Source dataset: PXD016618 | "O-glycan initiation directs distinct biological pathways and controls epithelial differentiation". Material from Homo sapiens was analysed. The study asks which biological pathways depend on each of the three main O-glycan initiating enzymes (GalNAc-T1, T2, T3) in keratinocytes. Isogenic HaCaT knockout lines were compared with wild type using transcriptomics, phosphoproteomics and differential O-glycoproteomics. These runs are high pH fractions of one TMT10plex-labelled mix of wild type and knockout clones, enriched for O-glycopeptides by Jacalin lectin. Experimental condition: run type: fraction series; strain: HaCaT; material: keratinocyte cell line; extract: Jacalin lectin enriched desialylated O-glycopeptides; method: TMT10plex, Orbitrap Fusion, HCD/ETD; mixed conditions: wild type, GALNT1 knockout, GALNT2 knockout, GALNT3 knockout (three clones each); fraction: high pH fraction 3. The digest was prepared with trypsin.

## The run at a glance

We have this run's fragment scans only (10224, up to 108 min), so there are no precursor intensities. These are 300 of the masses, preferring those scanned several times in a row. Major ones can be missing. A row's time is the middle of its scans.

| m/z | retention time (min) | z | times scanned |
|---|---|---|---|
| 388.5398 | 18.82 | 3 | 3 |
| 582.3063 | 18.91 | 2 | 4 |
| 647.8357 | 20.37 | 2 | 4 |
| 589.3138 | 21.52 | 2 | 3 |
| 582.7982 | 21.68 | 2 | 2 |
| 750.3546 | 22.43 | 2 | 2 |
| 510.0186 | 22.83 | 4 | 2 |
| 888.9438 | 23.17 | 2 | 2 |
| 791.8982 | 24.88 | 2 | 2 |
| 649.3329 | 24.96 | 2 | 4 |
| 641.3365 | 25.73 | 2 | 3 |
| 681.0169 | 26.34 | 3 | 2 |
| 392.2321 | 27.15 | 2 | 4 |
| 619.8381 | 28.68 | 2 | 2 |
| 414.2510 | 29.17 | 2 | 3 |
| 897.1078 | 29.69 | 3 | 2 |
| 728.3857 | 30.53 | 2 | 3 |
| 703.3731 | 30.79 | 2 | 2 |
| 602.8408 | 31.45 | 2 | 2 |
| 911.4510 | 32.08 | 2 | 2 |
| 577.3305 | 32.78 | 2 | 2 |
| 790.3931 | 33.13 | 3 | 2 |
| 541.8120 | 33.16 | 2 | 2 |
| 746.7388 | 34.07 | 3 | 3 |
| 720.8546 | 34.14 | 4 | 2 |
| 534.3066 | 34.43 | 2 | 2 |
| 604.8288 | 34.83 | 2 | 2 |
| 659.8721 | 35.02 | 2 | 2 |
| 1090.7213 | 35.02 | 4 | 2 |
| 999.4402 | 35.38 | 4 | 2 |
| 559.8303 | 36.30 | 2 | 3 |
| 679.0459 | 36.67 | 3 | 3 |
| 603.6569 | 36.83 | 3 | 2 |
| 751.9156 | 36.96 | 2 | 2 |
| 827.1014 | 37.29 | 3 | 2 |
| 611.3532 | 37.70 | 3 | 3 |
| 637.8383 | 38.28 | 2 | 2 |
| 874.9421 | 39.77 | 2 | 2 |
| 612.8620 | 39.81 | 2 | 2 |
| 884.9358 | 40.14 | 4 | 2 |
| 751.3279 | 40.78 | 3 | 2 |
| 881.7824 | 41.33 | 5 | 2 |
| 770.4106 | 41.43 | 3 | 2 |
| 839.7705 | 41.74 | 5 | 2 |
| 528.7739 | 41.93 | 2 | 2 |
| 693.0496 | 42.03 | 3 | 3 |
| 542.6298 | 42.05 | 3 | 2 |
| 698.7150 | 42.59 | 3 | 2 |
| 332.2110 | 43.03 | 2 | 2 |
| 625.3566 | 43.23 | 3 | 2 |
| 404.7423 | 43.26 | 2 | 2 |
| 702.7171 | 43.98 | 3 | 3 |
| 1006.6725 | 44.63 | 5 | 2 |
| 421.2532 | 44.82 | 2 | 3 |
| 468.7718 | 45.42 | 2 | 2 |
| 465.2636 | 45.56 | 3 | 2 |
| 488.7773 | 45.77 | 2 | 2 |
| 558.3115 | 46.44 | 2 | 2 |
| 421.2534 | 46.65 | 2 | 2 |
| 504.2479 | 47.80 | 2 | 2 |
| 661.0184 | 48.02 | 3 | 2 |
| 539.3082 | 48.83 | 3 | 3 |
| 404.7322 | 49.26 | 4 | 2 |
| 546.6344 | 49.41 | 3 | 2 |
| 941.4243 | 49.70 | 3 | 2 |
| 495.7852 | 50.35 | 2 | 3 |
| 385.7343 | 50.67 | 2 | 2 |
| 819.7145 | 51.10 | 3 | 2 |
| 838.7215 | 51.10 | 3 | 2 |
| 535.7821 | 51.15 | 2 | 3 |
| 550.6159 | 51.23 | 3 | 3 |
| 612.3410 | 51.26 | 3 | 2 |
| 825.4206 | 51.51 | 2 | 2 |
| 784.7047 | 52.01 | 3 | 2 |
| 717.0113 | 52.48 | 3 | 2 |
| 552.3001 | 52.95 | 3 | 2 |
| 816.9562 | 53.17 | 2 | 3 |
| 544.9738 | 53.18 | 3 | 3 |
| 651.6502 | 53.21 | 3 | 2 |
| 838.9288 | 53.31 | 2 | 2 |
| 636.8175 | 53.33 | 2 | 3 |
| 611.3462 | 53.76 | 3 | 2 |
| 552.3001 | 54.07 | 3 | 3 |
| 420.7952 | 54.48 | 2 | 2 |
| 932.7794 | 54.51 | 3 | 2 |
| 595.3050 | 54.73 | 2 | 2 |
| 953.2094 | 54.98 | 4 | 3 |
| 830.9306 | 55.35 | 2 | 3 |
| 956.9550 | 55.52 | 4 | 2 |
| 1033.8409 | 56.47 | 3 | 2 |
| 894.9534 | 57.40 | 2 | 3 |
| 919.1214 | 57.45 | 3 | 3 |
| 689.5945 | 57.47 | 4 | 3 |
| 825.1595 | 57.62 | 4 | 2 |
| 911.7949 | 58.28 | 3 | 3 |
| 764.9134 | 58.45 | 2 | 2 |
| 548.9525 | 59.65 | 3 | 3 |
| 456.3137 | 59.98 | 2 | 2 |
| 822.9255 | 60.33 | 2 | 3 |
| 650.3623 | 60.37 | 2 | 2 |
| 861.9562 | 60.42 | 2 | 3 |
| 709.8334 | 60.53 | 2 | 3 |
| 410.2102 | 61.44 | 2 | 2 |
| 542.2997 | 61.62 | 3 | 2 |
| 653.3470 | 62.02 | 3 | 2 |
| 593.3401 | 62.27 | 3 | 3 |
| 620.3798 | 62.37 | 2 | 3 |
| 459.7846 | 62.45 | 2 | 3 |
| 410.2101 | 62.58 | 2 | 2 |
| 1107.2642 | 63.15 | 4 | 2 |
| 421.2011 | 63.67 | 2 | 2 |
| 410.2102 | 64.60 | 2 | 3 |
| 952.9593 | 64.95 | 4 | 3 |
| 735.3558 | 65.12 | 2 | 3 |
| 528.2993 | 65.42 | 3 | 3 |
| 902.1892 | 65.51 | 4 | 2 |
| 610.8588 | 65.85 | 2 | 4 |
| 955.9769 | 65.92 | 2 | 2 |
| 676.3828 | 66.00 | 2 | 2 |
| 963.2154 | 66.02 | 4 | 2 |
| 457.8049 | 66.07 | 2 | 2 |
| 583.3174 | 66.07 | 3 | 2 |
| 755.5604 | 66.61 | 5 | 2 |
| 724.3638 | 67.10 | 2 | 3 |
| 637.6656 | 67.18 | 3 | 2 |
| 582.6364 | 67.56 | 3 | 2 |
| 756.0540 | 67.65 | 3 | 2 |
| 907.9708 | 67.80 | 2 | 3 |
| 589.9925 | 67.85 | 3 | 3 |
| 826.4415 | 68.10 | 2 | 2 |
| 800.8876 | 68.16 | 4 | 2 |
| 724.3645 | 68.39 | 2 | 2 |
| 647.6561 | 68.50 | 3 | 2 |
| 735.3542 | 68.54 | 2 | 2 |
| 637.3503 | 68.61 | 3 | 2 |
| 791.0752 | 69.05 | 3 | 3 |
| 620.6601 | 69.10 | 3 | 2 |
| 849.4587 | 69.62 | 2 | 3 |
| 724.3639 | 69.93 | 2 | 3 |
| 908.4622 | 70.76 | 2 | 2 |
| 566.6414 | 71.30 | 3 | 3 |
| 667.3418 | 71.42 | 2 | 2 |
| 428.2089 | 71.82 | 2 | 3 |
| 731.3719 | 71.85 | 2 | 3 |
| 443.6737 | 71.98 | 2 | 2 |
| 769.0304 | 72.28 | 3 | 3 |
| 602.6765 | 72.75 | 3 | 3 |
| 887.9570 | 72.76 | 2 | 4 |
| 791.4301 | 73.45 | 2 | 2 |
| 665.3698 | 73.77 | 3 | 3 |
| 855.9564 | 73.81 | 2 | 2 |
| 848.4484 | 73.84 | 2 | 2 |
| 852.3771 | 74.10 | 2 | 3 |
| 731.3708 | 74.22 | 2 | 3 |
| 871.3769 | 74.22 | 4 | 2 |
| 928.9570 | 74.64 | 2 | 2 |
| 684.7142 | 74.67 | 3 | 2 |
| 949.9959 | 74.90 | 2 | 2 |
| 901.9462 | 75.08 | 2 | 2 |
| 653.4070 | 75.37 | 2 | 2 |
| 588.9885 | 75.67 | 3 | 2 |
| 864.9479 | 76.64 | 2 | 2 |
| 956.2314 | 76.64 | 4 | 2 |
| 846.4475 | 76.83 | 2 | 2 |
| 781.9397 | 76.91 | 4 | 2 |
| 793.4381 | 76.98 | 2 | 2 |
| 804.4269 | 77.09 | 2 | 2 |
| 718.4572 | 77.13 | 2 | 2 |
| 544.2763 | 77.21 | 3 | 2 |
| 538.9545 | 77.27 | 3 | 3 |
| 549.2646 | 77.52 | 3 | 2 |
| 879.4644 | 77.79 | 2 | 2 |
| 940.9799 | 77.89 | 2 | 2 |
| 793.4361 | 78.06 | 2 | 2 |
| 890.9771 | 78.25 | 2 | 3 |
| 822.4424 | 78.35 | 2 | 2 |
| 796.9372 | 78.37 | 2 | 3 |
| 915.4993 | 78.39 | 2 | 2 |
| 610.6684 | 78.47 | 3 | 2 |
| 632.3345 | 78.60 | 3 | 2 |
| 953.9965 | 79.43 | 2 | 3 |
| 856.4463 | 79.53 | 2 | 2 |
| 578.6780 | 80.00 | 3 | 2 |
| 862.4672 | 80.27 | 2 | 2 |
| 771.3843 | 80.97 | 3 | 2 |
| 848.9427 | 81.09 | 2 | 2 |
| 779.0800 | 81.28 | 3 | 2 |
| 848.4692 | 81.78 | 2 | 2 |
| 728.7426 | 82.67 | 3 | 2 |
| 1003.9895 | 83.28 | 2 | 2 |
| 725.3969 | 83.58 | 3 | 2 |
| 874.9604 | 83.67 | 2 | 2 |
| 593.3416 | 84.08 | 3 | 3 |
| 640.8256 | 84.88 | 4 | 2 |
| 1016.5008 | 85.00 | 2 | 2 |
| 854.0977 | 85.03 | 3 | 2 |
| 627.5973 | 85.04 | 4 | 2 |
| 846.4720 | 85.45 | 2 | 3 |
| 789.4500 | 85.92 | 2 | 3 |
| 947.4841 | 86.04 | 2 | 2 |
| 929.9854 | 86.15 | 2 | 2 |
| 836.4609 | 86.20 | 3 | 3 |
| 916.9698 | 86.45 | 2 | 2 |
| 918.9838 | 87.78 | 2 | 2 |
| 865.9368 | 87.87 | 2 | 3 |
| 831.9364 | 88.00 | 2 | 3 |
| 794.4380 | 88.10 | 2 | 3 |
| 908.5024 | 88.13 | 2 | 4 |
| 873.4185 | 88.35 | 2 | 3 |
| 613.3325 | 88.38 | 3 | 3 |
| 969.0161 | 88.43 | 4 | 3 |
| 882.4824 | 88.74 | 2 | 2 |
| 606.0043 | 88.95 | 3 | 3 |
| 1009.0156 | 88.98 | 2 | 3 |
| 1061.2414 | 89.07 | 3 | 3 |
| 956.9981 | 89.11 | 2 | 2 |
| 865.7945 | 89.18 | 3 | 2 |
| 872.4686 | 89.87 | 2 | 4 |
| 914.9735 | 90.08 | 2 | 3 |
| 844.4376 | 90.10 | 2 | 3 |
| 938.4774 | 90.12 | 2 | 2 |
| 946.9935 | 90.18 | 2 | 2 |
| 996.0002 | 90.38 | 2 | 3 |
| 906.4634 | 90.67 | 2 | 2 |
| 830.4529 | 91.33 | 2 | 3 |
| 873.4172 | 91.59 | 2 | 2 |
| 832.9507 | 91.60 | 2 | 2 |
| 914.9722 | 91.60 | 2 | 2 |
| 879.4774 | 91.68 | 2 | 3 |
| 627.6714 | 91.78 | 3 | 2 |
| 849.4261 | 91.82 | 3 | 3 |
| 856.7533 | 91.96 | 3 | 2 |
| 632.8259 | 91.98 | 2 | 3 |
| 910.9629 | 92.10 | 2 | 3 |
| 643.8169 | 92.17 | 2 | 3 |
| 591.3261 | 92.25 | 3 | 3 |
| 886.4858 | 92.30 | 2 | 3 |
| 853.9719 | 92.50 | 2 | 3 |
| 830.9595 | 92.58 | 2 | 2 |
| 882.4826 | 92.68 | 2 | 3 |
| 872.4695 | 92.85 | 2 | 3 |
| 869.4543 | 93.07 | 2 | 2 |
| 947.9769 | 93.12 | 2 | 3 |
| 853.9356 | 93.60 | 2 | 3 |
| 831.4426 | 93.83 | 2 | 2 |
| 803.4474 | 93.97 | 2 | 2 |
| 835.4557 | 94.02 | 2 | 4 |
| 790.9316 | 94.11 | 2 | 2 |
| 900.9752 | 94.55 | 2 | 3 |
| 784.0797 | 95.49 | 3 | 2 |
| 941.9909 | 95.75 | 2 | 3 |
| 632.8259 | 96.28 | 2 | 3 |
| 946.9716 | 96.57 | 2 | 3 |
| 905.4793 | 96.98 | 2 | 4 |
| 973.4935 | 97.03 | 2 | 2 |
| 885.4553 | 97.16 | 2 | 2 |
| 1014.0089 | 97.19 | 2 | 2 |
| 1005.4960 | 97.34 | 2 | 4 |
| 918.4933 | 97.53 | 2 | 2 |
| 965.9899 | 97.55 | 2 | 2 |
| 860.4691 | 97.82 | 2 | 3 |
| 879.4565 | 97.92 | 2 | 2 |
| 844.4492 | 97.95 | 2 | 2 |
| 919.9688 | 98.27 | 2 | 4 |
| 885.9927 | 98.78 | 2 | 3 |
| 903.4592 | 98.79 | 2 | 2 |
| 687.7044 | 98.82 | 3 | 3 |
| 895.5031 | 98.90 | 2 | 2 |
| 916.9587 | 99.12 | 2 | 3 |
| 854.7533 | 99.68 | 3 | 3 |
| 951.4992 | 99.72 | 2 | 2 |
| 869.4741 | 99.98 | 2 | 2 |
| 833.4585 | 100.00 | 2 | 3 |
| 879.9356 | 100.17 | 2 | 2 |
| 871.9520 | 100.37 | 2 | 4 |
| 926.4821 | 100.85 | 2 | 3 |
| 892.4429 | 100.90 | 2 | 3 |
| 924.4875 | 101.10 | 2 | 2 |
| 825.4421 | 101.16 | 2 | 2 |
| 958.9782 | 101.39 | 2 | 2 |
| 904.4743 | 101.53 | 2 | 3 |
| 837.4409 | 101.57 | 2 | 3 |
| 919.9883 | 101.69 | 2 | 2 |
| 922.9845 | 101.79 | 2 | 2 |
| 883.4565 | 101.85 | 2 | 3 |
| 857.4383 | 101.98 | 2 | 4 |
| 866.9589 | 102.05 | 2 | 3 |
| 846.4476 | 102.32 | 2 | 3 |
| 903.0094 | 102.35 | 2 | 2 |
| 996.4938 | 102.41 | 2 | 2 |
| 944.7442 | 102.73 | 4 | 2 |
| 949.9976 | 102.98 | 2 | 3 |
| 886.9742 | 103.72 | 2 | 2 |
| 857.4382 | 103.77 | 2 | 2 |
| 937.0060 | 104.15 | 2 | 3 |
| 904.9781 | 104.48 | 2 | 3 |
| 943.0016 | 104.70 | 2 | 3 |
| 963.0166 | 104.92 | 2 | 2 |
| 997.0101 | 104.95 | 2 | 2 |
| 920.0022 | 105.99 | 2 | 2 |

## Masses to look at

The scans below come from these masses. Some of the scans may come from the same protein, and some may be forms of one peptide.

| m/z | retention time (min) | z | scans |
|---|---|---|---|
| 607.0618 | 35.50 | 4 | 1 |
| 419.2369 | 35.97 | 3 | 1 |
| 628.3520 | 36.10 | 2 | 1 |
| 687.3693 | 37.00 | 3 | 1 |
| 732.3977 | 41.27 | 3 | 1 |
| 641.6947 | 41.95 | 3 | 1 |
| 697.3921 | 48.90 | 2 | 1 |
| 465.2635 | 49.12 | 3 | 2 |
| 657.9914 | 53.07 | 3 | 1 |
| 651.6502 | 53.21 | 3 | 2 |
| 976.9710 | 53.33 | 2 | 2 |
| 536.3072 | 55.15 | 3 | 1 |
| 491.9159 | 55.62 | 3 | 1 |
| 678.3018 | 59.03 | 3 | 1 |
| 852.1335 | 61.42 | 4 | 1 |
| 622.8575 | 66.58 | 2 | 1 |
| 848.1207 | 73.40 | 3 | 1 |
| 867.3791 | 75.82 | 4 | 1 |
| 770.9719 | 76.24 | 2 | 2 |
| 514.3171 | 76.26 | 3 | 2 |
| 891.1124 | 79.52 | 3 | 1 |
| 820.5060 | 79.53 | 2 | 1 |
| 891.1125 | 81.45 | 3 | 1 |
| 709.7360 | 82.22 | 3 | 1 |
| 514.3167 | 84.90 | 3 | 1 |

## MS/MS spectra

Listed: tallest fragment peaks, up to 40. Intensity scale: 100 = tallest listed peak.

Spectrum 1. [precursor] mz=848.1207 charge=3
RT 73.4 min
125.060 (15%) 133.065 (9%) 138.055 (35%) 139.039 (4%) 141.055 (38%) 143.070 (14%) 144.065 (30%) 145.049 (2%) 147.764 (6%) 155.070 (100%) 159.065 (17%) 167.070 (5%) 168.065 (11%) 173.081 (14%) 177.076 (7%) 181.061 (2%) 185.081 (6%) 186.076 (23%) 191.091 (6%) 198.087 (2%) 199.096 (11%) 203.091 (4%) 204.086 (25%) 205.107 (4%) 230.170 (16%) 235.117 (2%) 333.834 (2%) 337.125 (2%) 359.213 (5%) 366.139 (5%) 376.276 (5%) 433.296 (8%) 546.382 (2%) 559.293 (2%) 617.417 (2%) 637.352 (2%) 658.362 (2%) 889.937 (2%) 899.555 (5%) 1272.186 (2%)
Top candidate: (+229.16)-EAEVTLEAGGAEQEPGQALGK(+229.16) - 90%
Protein: Cadherin-3 (CDH3, P22223)
Fragment annotation: 230.170 tag ion, 433.296 y2, 899.555 y7, 376.276 y1, 359.213 b1, 617.417 y4, 559.293 b3, 658.362 b4, 546.382 y3

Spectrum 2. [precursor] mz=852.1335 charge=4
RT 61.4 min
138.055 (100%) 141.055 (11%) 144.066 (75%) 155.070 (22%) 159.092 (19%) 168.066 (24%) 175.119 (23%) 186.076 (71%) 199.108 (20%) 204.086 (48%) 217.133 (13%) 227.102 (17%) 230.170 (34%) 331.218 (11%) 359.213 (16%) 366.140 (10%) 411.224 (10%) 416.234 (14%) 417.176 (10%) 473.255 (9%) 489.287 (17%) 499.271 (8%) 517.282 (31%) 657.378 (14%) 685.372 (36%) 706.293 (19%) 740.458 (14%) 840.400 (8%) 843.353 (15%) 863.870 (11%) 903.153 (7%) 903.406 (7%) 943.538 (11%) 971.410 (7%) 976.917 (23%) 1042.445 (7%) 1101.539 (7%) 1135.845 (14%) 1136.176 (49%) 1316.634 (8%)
Top candidate: (+229.16)-EGTPAPFGDQSHPEPESWNAAQHC(+57.02)QQDR - 90%
Protein: Extracellular matrix protein 1 (ECM1, Q16610)
Fragment annotation: 1136.176 parent^3+ isotope, 685.372 b5, 230.170 tag ion, 517.282 b3, 175.119 y1, 976.917 y16^2+, 159.092 immonium W, 706.293 y5, 489.287 a3, 359.213 b1, 843.353 y6, 1135.845 parent^3+, 657.378 a5, 416.234 b2, 863.870 y14^2+, 331.218 a1, 417.176 internal PFGD, 499.271 b3-18, 1316.634 b11, 840.400 b14^2+, 1042.445 y8, 1101.539 b9, 971.410 y7

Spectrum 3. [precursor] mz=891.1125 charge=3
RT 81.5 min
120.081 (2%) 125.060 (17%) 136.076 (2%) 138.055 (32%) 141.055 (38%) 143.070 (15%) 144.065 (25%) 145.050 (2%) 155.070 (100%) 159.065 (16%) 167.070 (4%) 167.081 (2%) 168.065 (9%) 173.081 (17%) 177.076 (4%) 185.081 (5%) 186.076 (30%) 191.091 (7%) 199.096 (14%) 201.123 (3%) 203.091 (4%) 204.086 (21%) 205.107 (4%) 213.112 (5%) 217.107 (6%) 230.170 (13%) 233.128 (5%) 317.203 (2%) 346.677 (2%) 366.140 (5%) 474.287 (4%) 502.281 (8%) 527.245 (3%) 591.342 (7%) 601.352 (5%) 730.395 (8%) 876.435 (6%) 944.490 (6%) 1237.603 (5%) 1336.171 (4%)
Top candidate: (+229.16)-SGQVEVN(+0.98)ITEFPYTPSPPEHGR - 75%
Protein: Nectin-1 (NECTIN1, Q15223), if the peptide is right
Fragment annotation: 230.170 tag ion, 730.395 b5, 502.281 b3, 944.490 b7, 876.435 y8, 1237.603 y11, 601.352 b4, 474.287 a3, 1336.171 parent^2+, 120.081 immonium F, 346.677 y6^2+, 136.076 immonium Y, 317.203 b1

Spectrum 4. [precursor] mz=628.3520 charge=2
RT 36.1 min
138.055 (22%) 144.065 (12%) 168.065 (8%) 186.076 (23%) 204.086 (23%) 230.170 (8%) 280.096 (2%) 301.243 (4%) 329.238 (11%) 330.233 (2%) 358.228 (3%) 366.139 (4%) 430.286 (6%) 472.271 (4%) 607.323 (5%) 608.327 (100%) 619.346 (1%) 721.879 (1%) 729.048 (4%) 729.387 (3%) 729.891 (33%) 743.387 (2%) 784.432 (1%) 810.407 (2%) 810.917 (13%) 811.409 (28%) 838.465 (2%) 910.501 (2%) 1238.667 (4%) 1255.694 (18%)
Top candidate: (+229.16)-QNPSSPLQR - 90%
Protein: Protein GOLM2 (GOLM2, Q6P4E1)
Fragment annotation: 1255.694 parent, 230.170 tag ion, 472.271 b2, 358.228 b1, 330.233 a1, 743.387 b5, 619.346 parent-18^2+, 784.432 y7

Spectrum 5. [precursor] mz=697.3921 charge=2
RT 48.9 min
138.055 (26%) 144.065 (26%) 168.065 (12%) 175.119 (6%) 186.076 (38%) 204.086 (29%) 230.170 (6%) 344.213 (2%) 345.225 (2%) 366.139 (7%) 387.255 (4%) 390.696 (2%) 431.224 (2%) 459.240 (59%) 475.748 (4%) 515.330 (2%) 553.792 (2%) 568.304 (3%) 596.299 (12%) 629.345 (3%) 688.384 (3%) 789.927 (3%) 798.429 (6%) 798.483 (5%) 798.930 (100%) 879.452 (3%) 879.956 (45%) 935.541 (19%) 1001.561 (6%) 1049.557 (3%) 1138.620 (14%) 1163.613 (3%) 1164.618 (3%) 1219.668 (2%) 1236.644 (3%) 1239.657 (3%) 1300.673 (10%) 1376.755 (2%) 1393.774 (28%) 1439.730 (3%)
Top candidate: (+229.16)-GGDHPSVAVGIR - 99%
Protein: Alpha-1,6-mannosyl-glycoprotein 2-beta-N-acetylglucosaminyltransferase (MGAT2, Q10469)
Fragment annotation: 459.240 b3, 1393.774 parent, 935.541 y9, 596.299 b4, 175.119 y1, 230.170 tag ion, 798.483 y8, 475.748 b8^2+, 879.452 b7, 688.384 parent-18^2+, 568.304 a4, 1049.557 b9, 1219.668 b11, 344.213 b2, 431.224 b7-18^2+, 515.330 y5, 345.225 y3, 553.792 b10^2+, 390.696 b6^2+

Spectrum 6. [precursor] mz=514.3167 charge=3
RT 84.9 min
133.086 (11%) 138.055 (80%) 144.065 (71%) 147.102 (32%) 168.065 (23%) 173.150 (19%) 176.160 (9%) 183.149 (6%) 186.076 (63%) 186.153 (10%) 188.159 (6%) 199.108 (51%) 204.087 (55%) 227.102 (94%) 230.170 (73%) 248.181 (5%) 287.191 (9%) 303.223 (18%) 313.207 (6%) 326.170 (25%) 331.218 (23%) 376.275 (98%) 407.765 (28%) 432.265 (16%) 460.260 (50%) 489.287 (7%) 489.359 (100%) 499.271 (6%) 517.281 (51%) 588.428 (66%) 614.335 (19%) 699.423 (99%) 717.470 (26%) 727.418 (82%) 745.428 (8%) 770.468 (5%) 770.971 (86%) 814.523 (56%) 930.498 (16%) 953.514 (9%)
Top candidate: (+229.16)-TEGPIPEVLK(+229.16) - 99%
Protein: Cathepsin D (CTSD, P07339)
Fragment annotation: 489.359 y2, 699.423 a5, 376.275 y1, 227.102 internal PE, 770.971 parent^2+, 727.418 b5, 230.170 tag ion, 588.428 y3, 814.523 y5, 517.281 b3, 199.108 internal PE-28, 460.260 b2, 407.765 y5^2+, 717.470 y4, 326.170 internal PEV, 331.218 b1, 614.335 b4, 303.223 a1, 432.265 a2, 953.514 b7, 489.287 a3, 499.271 b3-18

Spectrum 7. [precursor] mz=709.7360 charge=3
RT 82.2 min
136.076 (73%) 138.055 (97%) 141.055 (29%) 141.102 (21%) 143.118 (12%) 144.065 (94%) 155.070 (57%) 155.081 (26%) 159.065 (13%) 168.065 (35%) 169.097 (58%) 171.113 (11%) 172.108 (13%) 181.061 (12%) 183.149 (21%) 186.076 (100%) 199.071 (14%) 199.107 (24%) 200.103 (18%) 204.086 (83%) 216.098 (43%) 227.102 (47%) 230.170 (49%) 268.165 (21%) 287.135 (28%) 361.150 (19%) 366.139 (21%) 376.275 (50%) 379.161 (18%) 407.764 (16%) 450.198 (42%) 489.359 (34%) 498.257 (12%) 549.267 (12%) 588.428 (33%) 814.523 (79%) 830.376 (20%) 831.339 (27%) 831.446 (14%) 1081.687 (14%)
Compared with scan 6, the neutral mass is about 586.26 Da heavier. Recurring here: that scan's y1, y2, y3, y5 and y5^2+.
Top candidate: YSQAVPAVTEGPIPEVLK(+229.16) - 90%
Protein: Cathepsin D (CTSD, P07339)
Fragment annotation: 814.523 y5, 136.076 immonium Y, 376.275 y1, 230.170 tag ion, 450.198 b4, 489.359 y2, 588.428 y3, 287.135 internal SQA, 268.165 internal AVP, 361.150 b3-18, 379.161 b3, 407.764 y5^2+, 1081.687 y8, 498.257 internal PAVTE, 549.267 b5

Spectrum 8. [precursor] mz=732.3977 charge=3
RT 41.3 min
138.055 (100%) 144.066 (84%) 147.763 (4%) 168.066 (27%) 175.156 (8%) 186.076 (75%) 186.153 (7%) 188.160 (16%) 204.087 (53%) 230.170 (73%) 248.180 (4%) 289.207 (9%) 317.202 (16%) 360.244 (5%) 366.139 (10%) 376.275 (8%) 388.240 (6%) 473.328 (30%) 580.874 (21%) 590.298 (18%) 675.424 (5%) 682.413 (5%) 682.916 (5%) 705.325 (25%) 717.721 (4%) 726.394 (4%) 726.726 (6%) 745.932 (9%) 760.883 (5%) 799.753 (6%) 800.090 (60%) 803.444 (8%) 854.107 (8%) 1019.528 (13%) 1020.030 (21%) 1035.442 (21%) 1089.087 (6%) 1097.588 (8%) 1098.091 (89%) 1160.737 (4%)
Top candidate: (+229.16)-SASDDQSDQK(+229.16)TTPK(+229.16) - 99%
Protein: Prolyl 4-hydroxylase subunit alpha-1 (P4HA1, P13674)
Fragment annotation: 1098.091 parent^2+, 230.170 tag ion, 473.328 y2, 705.325 b5, 1035.442 b8, 580.874 y6^2+, 590.298 b4, 317.202 b1, 745.932 y9^2+, 289.207 a1, 376.275 y1, 803.444 y10^2+, 726.726 parent-17^3+, 388.240 b2, 675.424 y4, 360.244 a2, 760.883 b10^2+, 1160.737 y6, 726.394 parent-18^3+

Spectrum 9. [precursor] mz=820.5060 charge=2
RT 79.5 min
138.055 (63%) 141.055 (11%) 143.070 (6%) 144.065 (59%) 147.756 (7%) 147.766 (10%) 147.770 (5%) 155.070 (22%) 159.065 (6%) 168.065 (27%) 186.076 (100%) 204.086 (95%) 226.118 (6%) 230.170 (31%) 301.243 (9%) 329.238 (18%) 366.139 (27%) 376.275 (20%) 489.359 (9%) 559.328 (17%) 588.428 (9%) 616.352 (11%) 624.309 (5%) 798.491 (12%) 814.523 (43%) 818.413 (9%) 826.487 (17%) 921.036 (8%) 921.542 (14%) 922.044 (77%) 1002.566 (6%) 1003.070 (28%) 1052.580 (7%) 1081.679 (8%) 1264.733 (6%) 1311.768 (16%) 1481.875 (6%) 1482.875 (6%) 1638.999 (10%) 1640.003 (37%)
Relative to scan 6, the neutral mass is about 99.07 Da heavier. Shared peaks include scan 6's y1, y2, y3 and y5. Moved by the same mass: scan 6's b2 to 559.328 (b3 here), b3 to 616.352 (b4 here), b5 to 826.487 (b6 here), b7 to 1052.580 (b8 here).
Top candidate: (+229.16)-VTEGPIPEVLK(+229.16) - 99%
Protein: Cathepsin D (CTSD, P07339)
Fragment annotation: 814.523 y5, 1640.003 parent, 230.170 tag ion, 376.275 y1, 329.238 b1, 559.328 b3, 826.487 b6, 1311.768 y10, 798.491 a6, 616.352 b4, 301.243 a1, 489.359 y2, 588.428 y3, 1081.679 y8, 1052.580 b8, 1264.733 b10

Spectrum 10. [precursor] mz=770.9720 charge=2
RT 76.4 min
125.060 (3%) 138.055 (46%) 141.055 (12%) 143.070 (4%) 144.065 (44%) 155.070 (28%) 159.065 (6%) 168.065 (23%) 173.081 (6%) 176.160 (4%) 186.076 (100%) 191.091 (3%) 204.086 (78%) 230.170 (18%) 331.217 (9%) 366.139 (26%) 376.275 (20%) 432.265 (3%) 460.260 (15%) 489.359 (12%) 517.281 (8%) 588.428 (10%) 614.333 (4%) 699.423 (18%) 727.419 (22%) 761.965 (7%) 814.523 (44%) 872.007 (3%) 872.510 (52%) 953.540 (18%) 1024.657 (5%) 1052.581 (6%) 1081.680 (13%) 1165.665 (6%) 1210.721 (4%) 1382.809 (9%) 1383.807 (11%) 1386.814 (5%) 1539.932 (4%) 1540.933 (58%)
Same neutral mass as scan 6, at another charge, but 8 min earlier. Recurring here: scan 6's b2, b3, b4, b5, y1, y2, y3 and y5.
Top candidate: (+229.16)-TEGPIPEVLK(+229.16) - 99%
Protein: Cathepsin D (CTSD, P07339)
Fragment annotation: 1540.933 parent, 814.523 y5, 727.419 b5, 376.275 y1, 699.423 a5, 230.170 tag ion, 460.260 b2, 1081.680 y8, 489.359 y2, 588.428 y3, 331.217 b1, 517.281 b3, 761.965 parent-18^2+, 1165.665 b9, 1052.581 b8, 1024.657 y7, 614.333 b4, 1210.721 y9, 432.265 a2

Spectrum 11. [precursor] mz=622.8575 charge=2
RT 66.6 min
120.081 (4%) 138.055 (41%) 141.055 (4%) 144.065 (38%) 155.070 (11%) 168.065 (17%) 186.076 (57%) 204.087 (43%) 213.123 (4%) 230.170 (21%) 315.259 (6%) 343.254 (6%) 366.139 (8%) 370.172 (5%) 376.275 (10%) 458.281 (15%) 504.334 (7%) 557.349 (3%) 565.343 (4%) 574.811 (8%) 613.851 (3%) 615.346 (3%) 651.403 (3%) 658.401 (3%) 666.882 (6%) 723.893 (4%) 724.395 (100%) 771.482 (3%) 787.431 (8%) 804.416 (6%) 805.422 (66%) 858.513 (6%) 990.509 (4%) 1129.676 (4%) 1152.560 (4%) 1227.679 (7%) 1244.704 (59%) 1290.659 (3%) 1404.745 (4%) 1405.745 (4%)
Top candidate: (+229.16)-IDVTLSPRD - 90%
Protein: Polypeptide N-acetylgalactosaminyltransferase 5 (GALNT5, Q7Z7M9)
Fragment annotation: 1244.704 parent, 230.170 tag ion, 458.281 b2, 787.431 y7, 343.254 b1, 315.259 a1, 858.513 b6, 370.172 y3-17, 771.482 b5, 613.851 parent-18^2+, 557.349 b3, 658.401 b4

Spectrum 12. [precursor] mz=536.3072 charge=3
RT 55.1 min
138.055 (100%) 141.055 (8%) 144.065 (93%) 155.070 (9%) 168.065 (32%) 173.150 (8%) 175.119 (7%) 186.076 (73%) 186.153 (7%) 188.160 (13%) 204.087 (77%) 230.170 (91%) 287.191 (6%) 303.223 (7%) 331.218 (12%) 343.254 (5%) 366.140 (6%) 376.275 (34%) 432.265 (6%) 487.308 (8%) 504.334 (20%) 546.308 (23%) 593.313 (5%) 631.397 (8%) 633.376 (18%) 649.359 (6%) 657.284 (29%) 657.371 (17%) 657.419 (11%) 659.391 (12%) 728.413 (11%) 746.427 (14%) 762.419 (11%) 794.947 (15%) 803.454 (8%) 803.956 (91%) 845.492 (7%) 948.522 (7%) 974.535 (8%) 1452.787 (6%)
Top candidate: (+229.16)-TTNLSVEEQK(+229.16) - 99%
Protein: Polypeptide N-acetylgalactosaminyltransferase 3 (GALNT3, Q14435)
Fragment annotation: 230.170 tag ion, 803.956 parent^2+, 376.275 y1, 546.308 b3, 504.334 y2, 633.376 y3, 746.427 b5, 331.218 b1, 659.391 b4, 762.419 y4, 728.413 b5-18, 974.535 b7, 487.308 y2-17, 631.397 a4, 948.522 y6, 303.223 a1, 845.492 b6, 432.265 b2

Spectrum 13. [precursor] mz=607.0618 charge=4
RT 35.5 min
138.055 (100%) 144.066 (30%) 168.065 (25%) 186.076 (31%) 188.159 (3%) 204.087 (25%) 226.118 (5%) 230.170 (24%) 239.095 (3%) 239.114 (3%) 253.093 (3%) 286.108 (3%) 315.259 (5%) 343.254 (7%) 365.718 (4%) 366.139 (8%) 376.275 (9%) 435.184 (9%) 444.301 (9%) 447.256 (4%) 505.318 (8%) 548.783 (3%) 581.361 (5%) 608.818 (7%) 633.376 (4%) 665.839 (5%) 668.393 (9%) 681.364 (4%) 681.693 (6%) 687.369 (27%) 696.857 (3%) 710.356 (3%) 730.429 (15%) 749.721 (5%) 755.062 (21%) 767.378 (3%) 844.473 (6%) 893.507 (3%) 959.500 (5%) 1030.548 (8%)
Top candidate: (+229.16)-ITHSPQAHDNPQEK(+229.16) and O-linked sugar of composition HexNAc1Hex1 (+365.132 Da), position not fixed by the fragments - 90%
Protein: Ephrin-A1 (EFNA1, P20827)
Fragment annotation: 138.055 oxonium HexNAc fragment, 186.076 oxonium HexNAc-H2O, 144.066 oxonium HexNAc fragment, 687.369 Y0^3+, 168.065 oxonium HexNAc-2H2O, 204.087 oxonium HexNAc, 230.170 tag ion, 755.062 Y1^3+, 730.429 y4, 668.393 b4, 376.275 y1, 444.301 b2, 366.139 oxonium HexHexNAc, 1030.548 Y0^2+, 505.318 y2, 343.254 b1, 608.818 b9^2+, 844.473 y5, 581.361 b3, 665.839 b10^2+, 226.118 internal PQ, 959.500 y6, 315.259 a1, 365.718 y4^2+, 633.376 y3, 447.256 b6^2+, 893.507 b6, 253.093 internal HD, 696.857 y10^2+, 548.783 y7^2+, 239.114 internal TH

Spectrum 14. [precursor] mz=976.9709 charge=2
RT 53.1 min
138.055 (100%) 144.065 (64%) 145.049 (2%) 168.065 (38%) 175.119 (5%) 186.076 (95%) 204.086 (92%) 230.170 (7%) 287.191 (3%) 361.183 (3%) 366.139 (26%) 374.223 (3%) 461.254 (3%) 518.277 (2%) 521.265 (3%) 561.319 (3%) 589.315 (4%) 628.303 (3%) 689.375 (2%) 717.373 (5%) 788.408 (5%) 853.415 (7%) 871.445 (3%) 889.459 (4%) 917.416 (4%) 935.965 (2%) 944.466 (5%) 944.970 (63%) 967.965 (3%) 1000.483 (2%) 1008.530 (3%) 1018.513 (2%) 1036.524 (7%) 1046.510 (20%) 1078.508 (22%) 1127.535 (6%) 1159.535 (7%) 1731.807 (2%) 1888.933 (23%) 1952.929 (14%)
Top candidate: (+229.16)-GSSGAQATFPQGPSM(+15.99)ER - 90%
Protein: Kunitz-type protease inhibitor 1 (SPINT1, O43278)
Fragment annotation: 944.970 parent-64^2+, 1952.929 parent, 230.170 tag ion, 1036.524 b9, 853.415 y8-64, 788.408 b7, 175.119 y1, 717.373 b6, 589.315 b5, 889.459 b8, 917.416 y8, 561.319 a5, 374.223 b2, 967.965 parent-18^2+, 287.191 b1, 461.254 b3, 1008.530 a9, 628.303 y6-64, 871.445 b8-18, 518.277 b4, 1000.483 y9-64, 1018.513 b9-18, 689.375 a6

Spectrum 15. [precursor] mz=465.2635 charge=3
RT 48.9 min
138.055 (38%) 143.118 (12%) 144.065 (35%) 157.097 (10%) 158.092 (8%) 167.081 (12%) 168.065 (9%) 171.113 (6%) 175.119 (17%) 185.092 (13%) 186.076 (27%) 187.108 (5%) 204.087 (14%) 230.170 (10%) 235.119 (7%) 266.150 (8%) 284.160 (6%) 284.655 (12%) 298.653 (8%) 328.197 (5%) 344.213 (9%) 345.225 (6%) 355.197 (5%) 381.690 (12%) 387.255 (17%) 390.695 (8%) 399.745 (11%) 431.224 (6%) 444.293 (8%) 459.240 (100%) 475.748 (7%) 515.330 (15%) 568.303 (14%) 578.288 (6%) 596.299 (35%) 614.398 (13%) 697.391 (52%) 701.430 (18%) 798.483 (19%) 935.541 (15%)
Same neutral mass as scan 5, at another charge and at about the same time. Recurring here: that scan's b4, b6^2+, b8^2+, y1, y3, y5, y8 and y9.
Top candidate: (+229.16)-GGDHPSVAVGIR - 99%
Protein: Alpha-1,6-mannosyl-glycoprotein 2-beta-N-acetylglucosaminyltransferase (MGAT2, Q10469)
Fragment annotation: 459.240 b3, 697.391 parent^2+, 596.299 b4, 798.483 y8, 701.430 y7, 175.119 y1, 515.330 y5, 935.541 y9, 568.303 a4, 185.092 internal PS, 614.398 y6, 143.118 internal VA-28, 381.690 b6-18^2+, 167.081 internal PS-18, 399.745 y8^2+, 157.097 internal VG, 230.170 tag ion, 344.213 b2, 298.653 b4^2+, 444.293 y4, 158.092 y1-17, 266.150 internal PSV-18, 390.695 b6^2+, 475.748 b8^2+, 235.119 internal HP, 284.160 internal PSV, 345.225 y3, 578.288 b4-18, 171.113 internal VA, 431.224 b7-18^2+, 328.197 y3-17, 355.197 internal PSVA, 187.108 internal SV

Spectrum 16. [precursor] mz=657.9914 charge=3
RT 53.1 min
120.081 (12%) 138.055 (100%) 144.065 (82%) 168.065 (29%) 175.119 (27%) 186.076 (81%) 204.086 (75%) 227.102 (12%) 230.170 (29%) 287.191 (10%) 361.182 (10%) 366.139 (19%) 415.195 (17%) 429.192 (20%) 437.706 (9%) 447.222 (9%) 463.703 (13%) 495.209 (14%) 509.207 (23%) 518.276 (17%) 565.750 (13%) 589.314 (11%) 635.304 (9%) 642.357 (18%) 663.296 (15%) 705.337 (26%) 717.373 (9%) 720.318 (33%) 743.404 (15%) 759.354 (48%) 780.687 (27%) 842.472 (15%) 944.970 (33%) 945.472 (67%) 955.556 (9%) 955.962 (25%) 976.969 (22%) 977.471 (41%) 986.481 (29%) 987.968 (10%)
Top candidate: (+229.16)-GC(+57.02)SEGHC(+57.02)LVTPEIQR - 99%
Protein: Protocadherin Fat 2 (FAT2, Q9NYQ8)
Fragment annotation: 720.318 b5, 986.481 parent^2+, 230.170 tag ion, 175.119 y1, 509.207 b7^2+, 429.192 b6^2+, 642.357 y5, 842.472 y7, 663.296 b4, 743.404 y6, 565.750 b8^2+, 287.191 b1, 635.304 a4, 447.222 b2, 955.556 y8

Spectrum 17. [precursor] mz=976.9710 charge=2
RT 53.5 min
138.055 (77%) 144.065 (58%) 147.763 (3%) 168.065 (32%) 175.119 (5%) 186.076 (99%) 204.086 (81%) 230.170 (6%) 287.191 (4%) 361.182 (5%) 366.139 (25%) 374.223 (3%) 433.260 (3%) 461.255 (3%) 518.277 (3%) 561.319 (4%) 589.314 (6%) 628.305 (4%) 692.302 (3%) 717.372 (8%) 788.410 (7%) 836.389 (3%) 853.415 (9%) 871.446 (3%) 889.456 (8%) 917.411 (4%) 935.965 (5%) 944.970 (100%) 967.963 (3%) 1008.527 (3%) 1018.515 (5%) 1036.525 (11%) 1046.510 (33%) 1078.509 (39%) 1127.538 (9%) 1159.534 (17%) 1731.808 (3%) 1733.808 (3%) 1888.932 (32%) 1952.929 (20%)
The same precursor as scan 14 and at about the same time. Shared peaks include that scan's b4, b5, b6, b7, b8, b9, y1 and y8.
Top candidate: (+229.16)-GSSGAQATFPQGPSM(+15.99)ER - 90%
Protein: Kunitz-type protease inhibitor 1 (SPINT1, O43278)
Fragment annotation: 944.970 parent-64^2+, 1952.929 parent, 1036.525 b9, 853.415 y8-64, 717.372 b6, 889.456 b8, 788.410 b7, 589.314 b5, 230.170 tag ion, 1018.515 b9-18, 175.119 y1, 917.411 y8, 561.319 a5, 287.191 b1, 628.305 y6-64, 461.255 b3, 692.302 y6, 374.223 b2, 518.277 b4, 871.446 b8-18, 433.260 a3, 967.963 parent-18^2+, 1008.527 a9

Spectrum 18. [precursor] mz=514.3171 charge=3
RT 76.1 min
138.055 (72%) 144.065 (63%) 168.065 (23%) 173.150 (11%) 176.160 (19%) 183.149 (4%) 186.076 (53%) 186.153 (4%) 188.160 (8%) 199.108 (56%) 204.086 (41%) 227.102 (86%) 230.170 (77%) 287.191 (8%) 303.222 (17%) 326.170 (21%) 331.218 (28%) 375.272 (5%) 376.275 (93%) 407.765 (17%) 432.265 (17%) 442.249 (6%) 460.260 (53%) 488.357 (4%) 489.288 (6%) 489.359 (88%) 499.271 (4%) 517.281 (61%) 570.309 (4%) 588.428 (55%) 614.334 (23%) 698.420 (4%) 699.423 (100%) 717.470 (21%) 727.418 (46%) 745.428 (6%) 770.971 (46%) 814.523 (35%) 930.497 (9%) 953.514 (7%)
Same neutral mass as scan 10, at another charge and at about the same time. Shared peaks include that scan's b2, b3, b4, b5, y1, y2, y3 and y5.
Top candidate: (+229.16)-TEGPIPEVLK(+229.16) - 99%
Protein: Cathepsin D (CTSD, P07339)
Fragment annotation: 699.423 a5, 376.275 y1, 489.359 y2, 227.102 internal PE, 230.170 tag ion, 517.281 b3, 199.108 internal PE-28, 588.428 y3, 460.260 b2, 770.971 parent^2+, 727.418 b5, 814.523 y5, 331.218 b1, 614.334 b4, 717.470 y4, 326.170 internal PEV, 407.765 y5^2+, 432.265 a2, 303.222 a1, 953.514 b7, 442.249 b2-18, 489.288 a3, 499.271 b3-18

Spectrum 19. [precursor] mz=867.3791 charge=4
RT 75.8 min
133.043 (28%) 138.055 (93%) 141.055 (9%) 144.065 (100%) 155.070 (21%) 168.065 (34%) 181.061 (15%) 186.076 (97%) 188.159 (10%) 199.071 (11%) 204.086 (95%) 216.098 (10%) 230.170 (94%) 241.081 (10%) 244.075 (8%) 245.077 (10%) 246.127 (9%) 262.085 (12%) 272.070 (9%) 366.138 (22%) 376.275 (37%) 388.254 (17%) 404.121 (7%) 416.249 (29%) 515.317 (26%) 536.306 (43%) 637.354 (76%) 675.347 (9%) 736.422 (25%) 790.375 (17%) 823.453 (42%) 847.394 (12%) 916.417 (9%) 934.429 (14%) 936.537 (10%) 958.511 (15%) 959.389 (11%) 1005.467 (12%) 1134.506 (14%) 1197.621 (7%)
Top candidate: (+229.16)-WVC(+57.02)DGSAEC(+57.02)QDGSDESQETC(+57.02)LSVTC(+57.02)K(+229.16) - 99%
Protein: Low-density lipoprotein receptor (LDLR, P01130)
Fragment annotation: 230.170 tag ion, 637.354 y3, 536.306 y2, 823.453 y5, 376.275 y1, 416.249 b1, 133.043 immonium C(cam), 515.317 b2, 736.422 y4, 790.375 b4, 388.254 a1, 934.429 b6, 1134.506 b8, 847.394 b5, 1005.467 b7, 216.098 internal GSA, 936.537 y6, 916.417 b6-18, 675.347 b3, 1197.621 y8, 404.121 internal C(+57.02)QD

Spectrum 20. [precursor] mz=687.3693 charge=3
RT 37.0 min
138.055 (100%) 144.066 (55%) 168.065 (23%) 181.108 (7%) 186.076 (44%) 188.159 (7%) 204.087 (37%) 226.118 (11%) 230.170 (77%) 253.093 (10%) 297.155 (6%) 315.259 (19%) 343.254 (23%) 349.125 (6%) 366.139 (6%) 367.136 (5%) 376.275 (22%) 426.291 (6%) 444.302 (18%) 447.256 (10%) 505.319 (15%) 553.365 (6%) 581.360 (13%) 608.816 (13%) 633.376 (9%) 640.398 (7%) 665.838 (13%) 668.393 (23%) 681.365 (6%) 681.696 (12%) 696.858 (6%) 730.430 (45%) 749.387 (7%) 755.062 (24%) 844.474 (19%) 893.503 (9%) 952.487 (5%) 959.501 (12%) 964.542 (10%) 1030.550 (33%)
Top candidate: (+229.16)-ITHSPQAHDNPQEK(+229.16) - 99%
Protein: Ephrin-A1 (EFNA1, P20827)
Fragment annotation: 230.170 tag ion, 730.430 y4, 1030.550 parent^2+, 668.393 b4, 343.254 b1, 376.275 y1, 315.259 a1, 844.474 y5, 444.302 b2, 505.319 y2, 665.838 b10^2+, 581.360 b3, 608.816 b9^2+, 959.501 y6, 681.696 parent-17^3+, 964.542 b7, 447.256 b6^2+, 633.376 y3, 893.503 b6, 640.398 a4, 553.365 a3, 297.155 internal PQA, 681.365 parent-18^3+, 696.858 y10^2+, 426.291 b2-18, 367.136 internal HDN

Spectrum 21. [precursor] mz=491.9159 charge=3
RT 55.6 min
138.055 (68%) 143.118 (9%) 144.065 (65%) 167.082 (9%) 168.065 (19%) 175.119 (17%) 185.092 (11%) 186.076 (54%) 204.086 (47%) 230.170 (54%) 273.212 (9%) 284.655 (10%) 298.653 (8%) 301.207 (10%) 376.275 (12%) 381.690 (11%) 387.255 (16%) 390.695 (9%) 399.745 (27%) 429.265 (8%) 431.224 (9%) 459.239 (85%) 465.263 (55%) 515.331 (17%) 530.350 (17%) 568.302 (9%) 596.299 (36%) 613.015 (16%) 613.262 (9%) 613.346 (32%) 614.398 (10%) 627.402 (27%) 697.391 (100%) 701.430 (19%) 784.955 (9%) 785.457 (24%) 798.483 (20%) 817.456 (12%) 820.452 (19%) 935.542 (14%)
Compared with scan 5, this peptide measures about 79.96 Da heavier. Recurring here: that scan's b3, b4, y1 and y5.
Top candidate: (+229.16)-GGDHPS(+79.97)VAVGIR - 55%
Protein: Alpha-1,6-mannosyl-glycoprotein 2-beta-N-acetylglucosaminyltransferase (MGAT2, Q10469), if the peptide is right
Fragment annotation: 459.239 b3, 230.170 tag ion, 596.299 b4, 515.331 y5, 175.119 y1, 381.690 b6-98^2+, 614.398 y6, 568.302 a4, 431.224 b7-98^2+, 298.653 b4^2+

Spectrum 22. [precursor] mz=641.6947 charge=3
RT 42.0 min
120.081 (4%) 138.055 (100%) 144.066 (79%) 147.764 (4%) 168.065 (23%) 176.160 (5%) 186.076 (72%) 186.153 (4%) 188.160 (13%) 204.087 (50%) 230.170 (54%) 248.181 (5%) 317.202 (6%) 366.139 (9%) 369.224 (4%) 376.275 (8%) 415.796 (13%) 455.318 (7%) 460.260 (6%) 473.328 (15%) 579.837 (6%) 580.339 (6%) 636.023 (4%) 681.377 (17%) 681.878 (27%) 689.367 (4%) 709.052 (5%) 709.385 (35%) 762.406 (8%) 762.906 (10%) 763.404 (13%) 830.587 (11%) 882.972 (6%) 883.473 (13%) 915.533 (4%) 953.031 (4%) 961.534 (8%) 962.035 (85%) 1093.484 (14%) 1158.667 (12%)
Top candidate: (+229.16)-TESENTSDK(+229.16)PK(+229.16) - 60%
Protein: Amphiregulin (AREG, P15514), if the peptide is right
Fragment annotation: 962.035 parent^2+, 230.170 tag ion, 473.328 y2, 1093.484 b8, 415.796 y3^2+, 830.587 y3, 376.275 y1, 455.318 y2-18, 460.260 b2, 636.023 parent-17^3+

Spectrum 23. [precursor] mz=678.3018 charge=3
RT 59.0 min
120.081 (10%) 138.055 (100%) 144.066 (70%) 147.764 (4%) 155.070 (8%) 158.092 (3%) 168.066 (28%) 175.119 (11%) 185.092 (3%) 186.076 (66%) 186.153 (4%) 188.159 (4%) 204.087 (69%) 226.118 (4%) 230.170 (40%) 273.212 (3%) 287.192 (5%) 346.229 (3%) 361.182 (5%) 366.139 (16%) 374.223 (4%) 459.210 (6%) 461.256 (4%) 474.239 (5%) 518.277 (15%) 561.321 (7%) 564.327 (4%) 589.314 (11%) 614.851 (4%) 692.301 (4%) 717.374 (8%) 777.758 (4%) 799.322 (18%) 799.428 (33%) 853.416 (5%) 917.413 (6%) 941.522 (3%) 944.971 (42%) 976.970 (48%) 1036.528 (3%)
Compared with scan 17, this peptide measures about 79.96 Da heavier. Recurring here: that scan's b2, b3, b4, b5, b6, y1, y6 and y8.
Top candidate: (+229.16)-GSSGAQAT(+79.97)FPQGPSM(+15.99)ER - 65%
Protein: Kunitz-type protease inhibitor 1 (SPINT1, O43278), if the peptide is right
Fragment annotation: 230.170 tag ion, 518.277 b4, 175.119 y1, 589.314 b5, 120.081 immonium F, 717.374 b6, 561.321 a5, 917.413 y8, 459.210 y8^2+, 853.416 y8-64, 287.192 b1, 461.256 b3, 692.301 y6, 374.223 b2, 158.092 y1-17, 346.229 a2

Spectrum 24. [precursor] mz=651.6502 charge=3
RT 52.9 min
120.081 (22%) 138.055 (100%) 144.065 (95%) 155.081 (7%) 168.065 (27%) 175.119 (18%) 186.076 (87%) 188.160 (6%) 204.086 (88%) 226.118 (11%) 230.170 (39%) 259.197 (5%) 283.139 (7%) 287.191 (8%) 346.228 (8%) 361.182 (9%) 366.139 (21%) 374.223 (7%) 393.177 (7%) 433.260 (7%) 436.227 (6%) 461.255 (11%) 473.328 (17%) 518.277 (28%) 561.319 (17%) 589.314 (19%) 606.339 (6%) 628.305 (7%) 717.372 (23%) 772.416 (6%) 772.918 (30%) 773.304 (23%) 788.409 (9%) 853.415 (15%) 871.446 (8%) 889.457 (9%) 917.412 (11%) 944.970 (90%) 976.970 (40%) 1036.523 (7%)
Same neutral mass as scan 17, at another charge. Shared peaks include that scan's b4, b5, b6, b7, b8, b9, y1 and y8.
Top candidate: (+229.16)-GSSGAQATFPQGPSM(+15.99)ER - 99%
Protein: Kunitz-type protease inhibitor 1 (SPINT1, O43278)
Fragment annotation: 976.970 parent^2+, 230.170 tag ion, 518.277 b4, 717.372 b6, 120.081 immonium F, 589.314 b5, 175.119 y1, 561.319 a5, 853.415 y8-64, 461.255 b3, 917.412 y8, 788.409 b7, 889.457 b8, 346.228 a2, 287.191 b1, 871.446 b8-18, 1036.523 b9, 628.305 y6-64, 283.139 internal PQG, 374.223 b2, 433.260 a3, 259.197 a1

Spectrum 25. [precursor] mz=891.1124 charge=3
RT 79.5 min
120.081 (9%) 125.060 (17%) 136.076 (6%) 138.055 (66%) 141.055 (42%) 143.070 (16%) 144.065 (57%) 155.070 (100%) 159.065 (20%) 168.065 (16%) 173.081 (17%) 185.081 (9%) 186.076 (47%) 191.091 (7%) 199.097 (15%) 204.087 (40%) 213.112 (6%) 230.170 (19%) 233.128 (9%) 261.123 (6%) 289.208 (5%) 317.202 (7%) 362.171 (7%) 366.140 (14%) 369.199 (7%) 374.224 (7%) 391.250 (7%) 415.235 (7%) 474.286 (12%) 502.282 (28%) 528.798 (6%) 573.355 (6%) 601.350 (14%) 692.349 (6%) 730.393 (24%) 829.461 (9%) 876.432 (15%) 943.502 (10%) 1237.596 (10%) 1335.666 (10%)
Top candidate: (+229.16)-SGQVEVNITEFPYTPSPPEHGR via the M+1 peak - 50%; or (+229.16)-SGQVEVN(+0.98)ITEFPYTPSPPEHGR - 40%
The extra dalton could be deamidation or an isotope peak.
Protein: Nectin-1 (NECTIN1, Q15223)
Fragment annotation, assuming the first: 502.282 b3, 730.393 b5, 230.170 tag ion, 876.432 y8, 601.350 b4, 474.286 a3, 943.502 b7, 1237.596 y11, 1335.666 parent^2+, 120.081 immonium F, 829.461 b6, 369.199 y3, 317.202 b1, 374.224 b2, 362.171 internal PYT, 692.349 y6, 136.076 immonium Y, 573.355 a4, 289.208 a1

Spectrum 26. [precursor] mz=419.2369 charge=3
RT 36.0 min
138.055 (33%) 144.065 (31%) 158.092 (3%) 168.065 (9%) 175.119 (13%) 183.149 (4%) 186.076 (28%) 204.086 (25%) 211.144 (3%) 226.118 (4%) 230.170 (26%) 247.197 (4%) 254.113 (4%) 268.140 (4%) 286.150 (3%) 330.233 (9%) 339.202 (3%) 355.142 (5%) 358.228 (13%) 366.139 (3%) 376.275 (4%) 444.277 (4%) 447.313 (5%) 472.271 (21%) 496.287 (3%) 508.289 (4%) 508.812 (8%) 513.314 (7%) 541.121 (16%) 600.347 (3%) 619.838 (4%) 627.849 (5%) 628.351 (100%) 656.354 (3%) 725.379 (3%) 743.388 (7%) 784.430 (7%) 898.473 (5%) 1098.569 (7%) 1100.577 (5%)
The same neutral mass as scan 4, in a different charge state and at about the same time. Shared peaks include that scan's b1, b2, b5 and y7.
Top candidate: (+229.16)-QNPSSPLQR - 99%
Protein: Protein GOLM2 (GOLM2, Q6P4E1)
Fragment annotation: 628.351 parent^2+, 230.170 tag ion, 472.271 b2, 358.228 b1, 175.119 y1, 330.233 a1, 513.314 y4, 743.388 b5, 784.430 y7, 898.473 y8, 444.277 a2, 286.150 y2-17, 339.202 internal PLQ, 496.287 y4-17, 600.347 y5, 158.092 y1-17, 656.354 b4, 725.379 b5-18

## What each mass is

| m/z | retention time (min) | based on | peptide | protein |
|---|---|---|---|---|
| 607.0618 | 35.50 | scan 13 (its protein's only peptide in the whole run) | (+229.16)-ITHSPQAHDNPQEK(+229.16) with O-linked sugar of composition HexNAc1Hex1 (+365.132 Da) (unlocalised) | EFNA1 (rests on one peptide) |
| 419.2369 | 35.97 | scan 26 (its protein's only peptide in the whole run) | (+229.16)-QNPSSPLQR | GOLM2 (rests on one peptide) |
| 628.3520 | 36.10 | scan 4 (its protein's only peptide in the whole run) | (+229.16)-QNPSSPLQR | GOLM2 (rests on one peptide) |
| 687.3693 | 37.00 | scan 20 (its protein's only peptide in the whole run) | (+229.16)-ITHSPQAHDNPQEK(+229.16) | EFNA1 (rests on one peptide) |
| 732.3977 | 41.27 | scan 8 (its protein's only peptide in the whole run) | (+229.16)-SASDDQSDQK(+229.16)TTPK(+229.16) | P4HA1 (rests on one peptide) |
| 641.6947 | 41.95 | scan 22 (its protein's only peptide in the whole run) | (+229.16)-TESENTSDK(+229.16)PK(+229.16) (uncertain) | AREG, if the peptide is right (rests on one peptide) |
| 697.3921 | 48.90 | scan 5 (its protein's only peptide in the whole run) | (+229.16)-GGDHPSVAVGIR | MGAT2 (rests on one peptide) |
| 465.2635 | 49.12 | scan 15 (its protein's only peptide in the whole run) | (+229.16)-GGDHPSVAVGIR | MGAT2 (rests on one peptide) |
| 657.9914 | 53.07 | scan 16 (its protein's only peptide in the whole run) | (+229.16)-GC(+57.02)SEGHC(+57.02)LVTPEIQR | FAT2 (rests on one peptide) |
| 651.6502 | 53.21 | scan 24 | (+229.16)-GSSGAQATFPQGPSM(+15.99)ER | SPINT1 |
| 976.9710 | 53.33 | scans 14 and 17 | (+229.16)-GSSGAQATFPQGPSM(+15.99)ER | SPINT1 |
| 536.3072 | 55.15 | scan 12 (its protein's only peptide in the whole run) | (+229.16)-TTNLSVEEQK(+229.16) | GALNT3 (rests on one peptide) |
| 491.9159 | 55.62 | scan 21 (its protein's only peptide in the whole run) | (+229.16)-GGDHPS(+79.97)VAVGIR (uncertain) | MGAT2, if the peptide is right (rests on one peptide) |
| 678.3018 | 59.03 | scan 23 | (+229.16)-GSSGAQAT(+79.97)FPQGPSM(+15.99)ER (uncertain) | SPINT1, if the peptide is right |
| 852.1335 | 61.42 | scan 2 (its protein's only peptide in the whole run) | (+229.16)-EGTPAPFGDQSHPEPESWNAAQHC(+57.02)QQDR | ECM1 (rests on one peptide) |
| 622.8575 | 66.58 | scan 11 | (+229.16)-IDVTLSPRD | GALNT5 |
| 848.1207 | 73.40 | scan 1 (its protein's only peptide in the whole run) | (+229.16)-EAEVTLEAGGAEQEPGQALGK(+229.16) | CDH3 (rests on one peptide) |
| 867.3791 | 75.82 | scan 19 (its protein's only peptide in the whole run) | (+229.16)-WVC(+57.02)DGSAEC(+57.02)QDGSDESQETC(+57.02)LSVTC(+57.02)K(+229.16) | LDLR (rests on one peptide) |
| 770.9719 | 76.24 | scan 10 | (+229.16)-TEGPIPEVLK(+229.16) | CTSD |
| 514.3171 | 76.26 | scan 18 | (+229.16)-TEGPIPEVLK(+229.16) | CTSD |
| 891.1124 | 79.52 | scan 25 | (+229.16)-SGQVEVNITEFPYTPSPPEHGR via the M+1 peak (uncertain) | NECTIN1 |
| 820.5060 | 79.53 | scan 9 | (+229.16)-VTEGPIPEVLK(+229.16) | CTSD |
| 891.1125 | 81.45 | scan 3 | (+229.16)-SGQVEVN(+0.98)ITEFPYTPSPPEHGR (uncertain) | NECTIN1, if the peptide is right |
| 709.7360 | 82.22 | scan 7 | YSQAVPAVTEGPIPEVLK(+229.16) | CTSD |
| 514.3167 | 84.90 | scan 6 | (+229.16)-TEGPIPEVLK(+229.16) | CTSD |

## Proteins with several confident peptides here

- Scans 6, 7, 9, 10 and 18: 3 peptides of Cathepsin D (CTSD, P07339). These scans cover residues 55-72 of its 412 residues.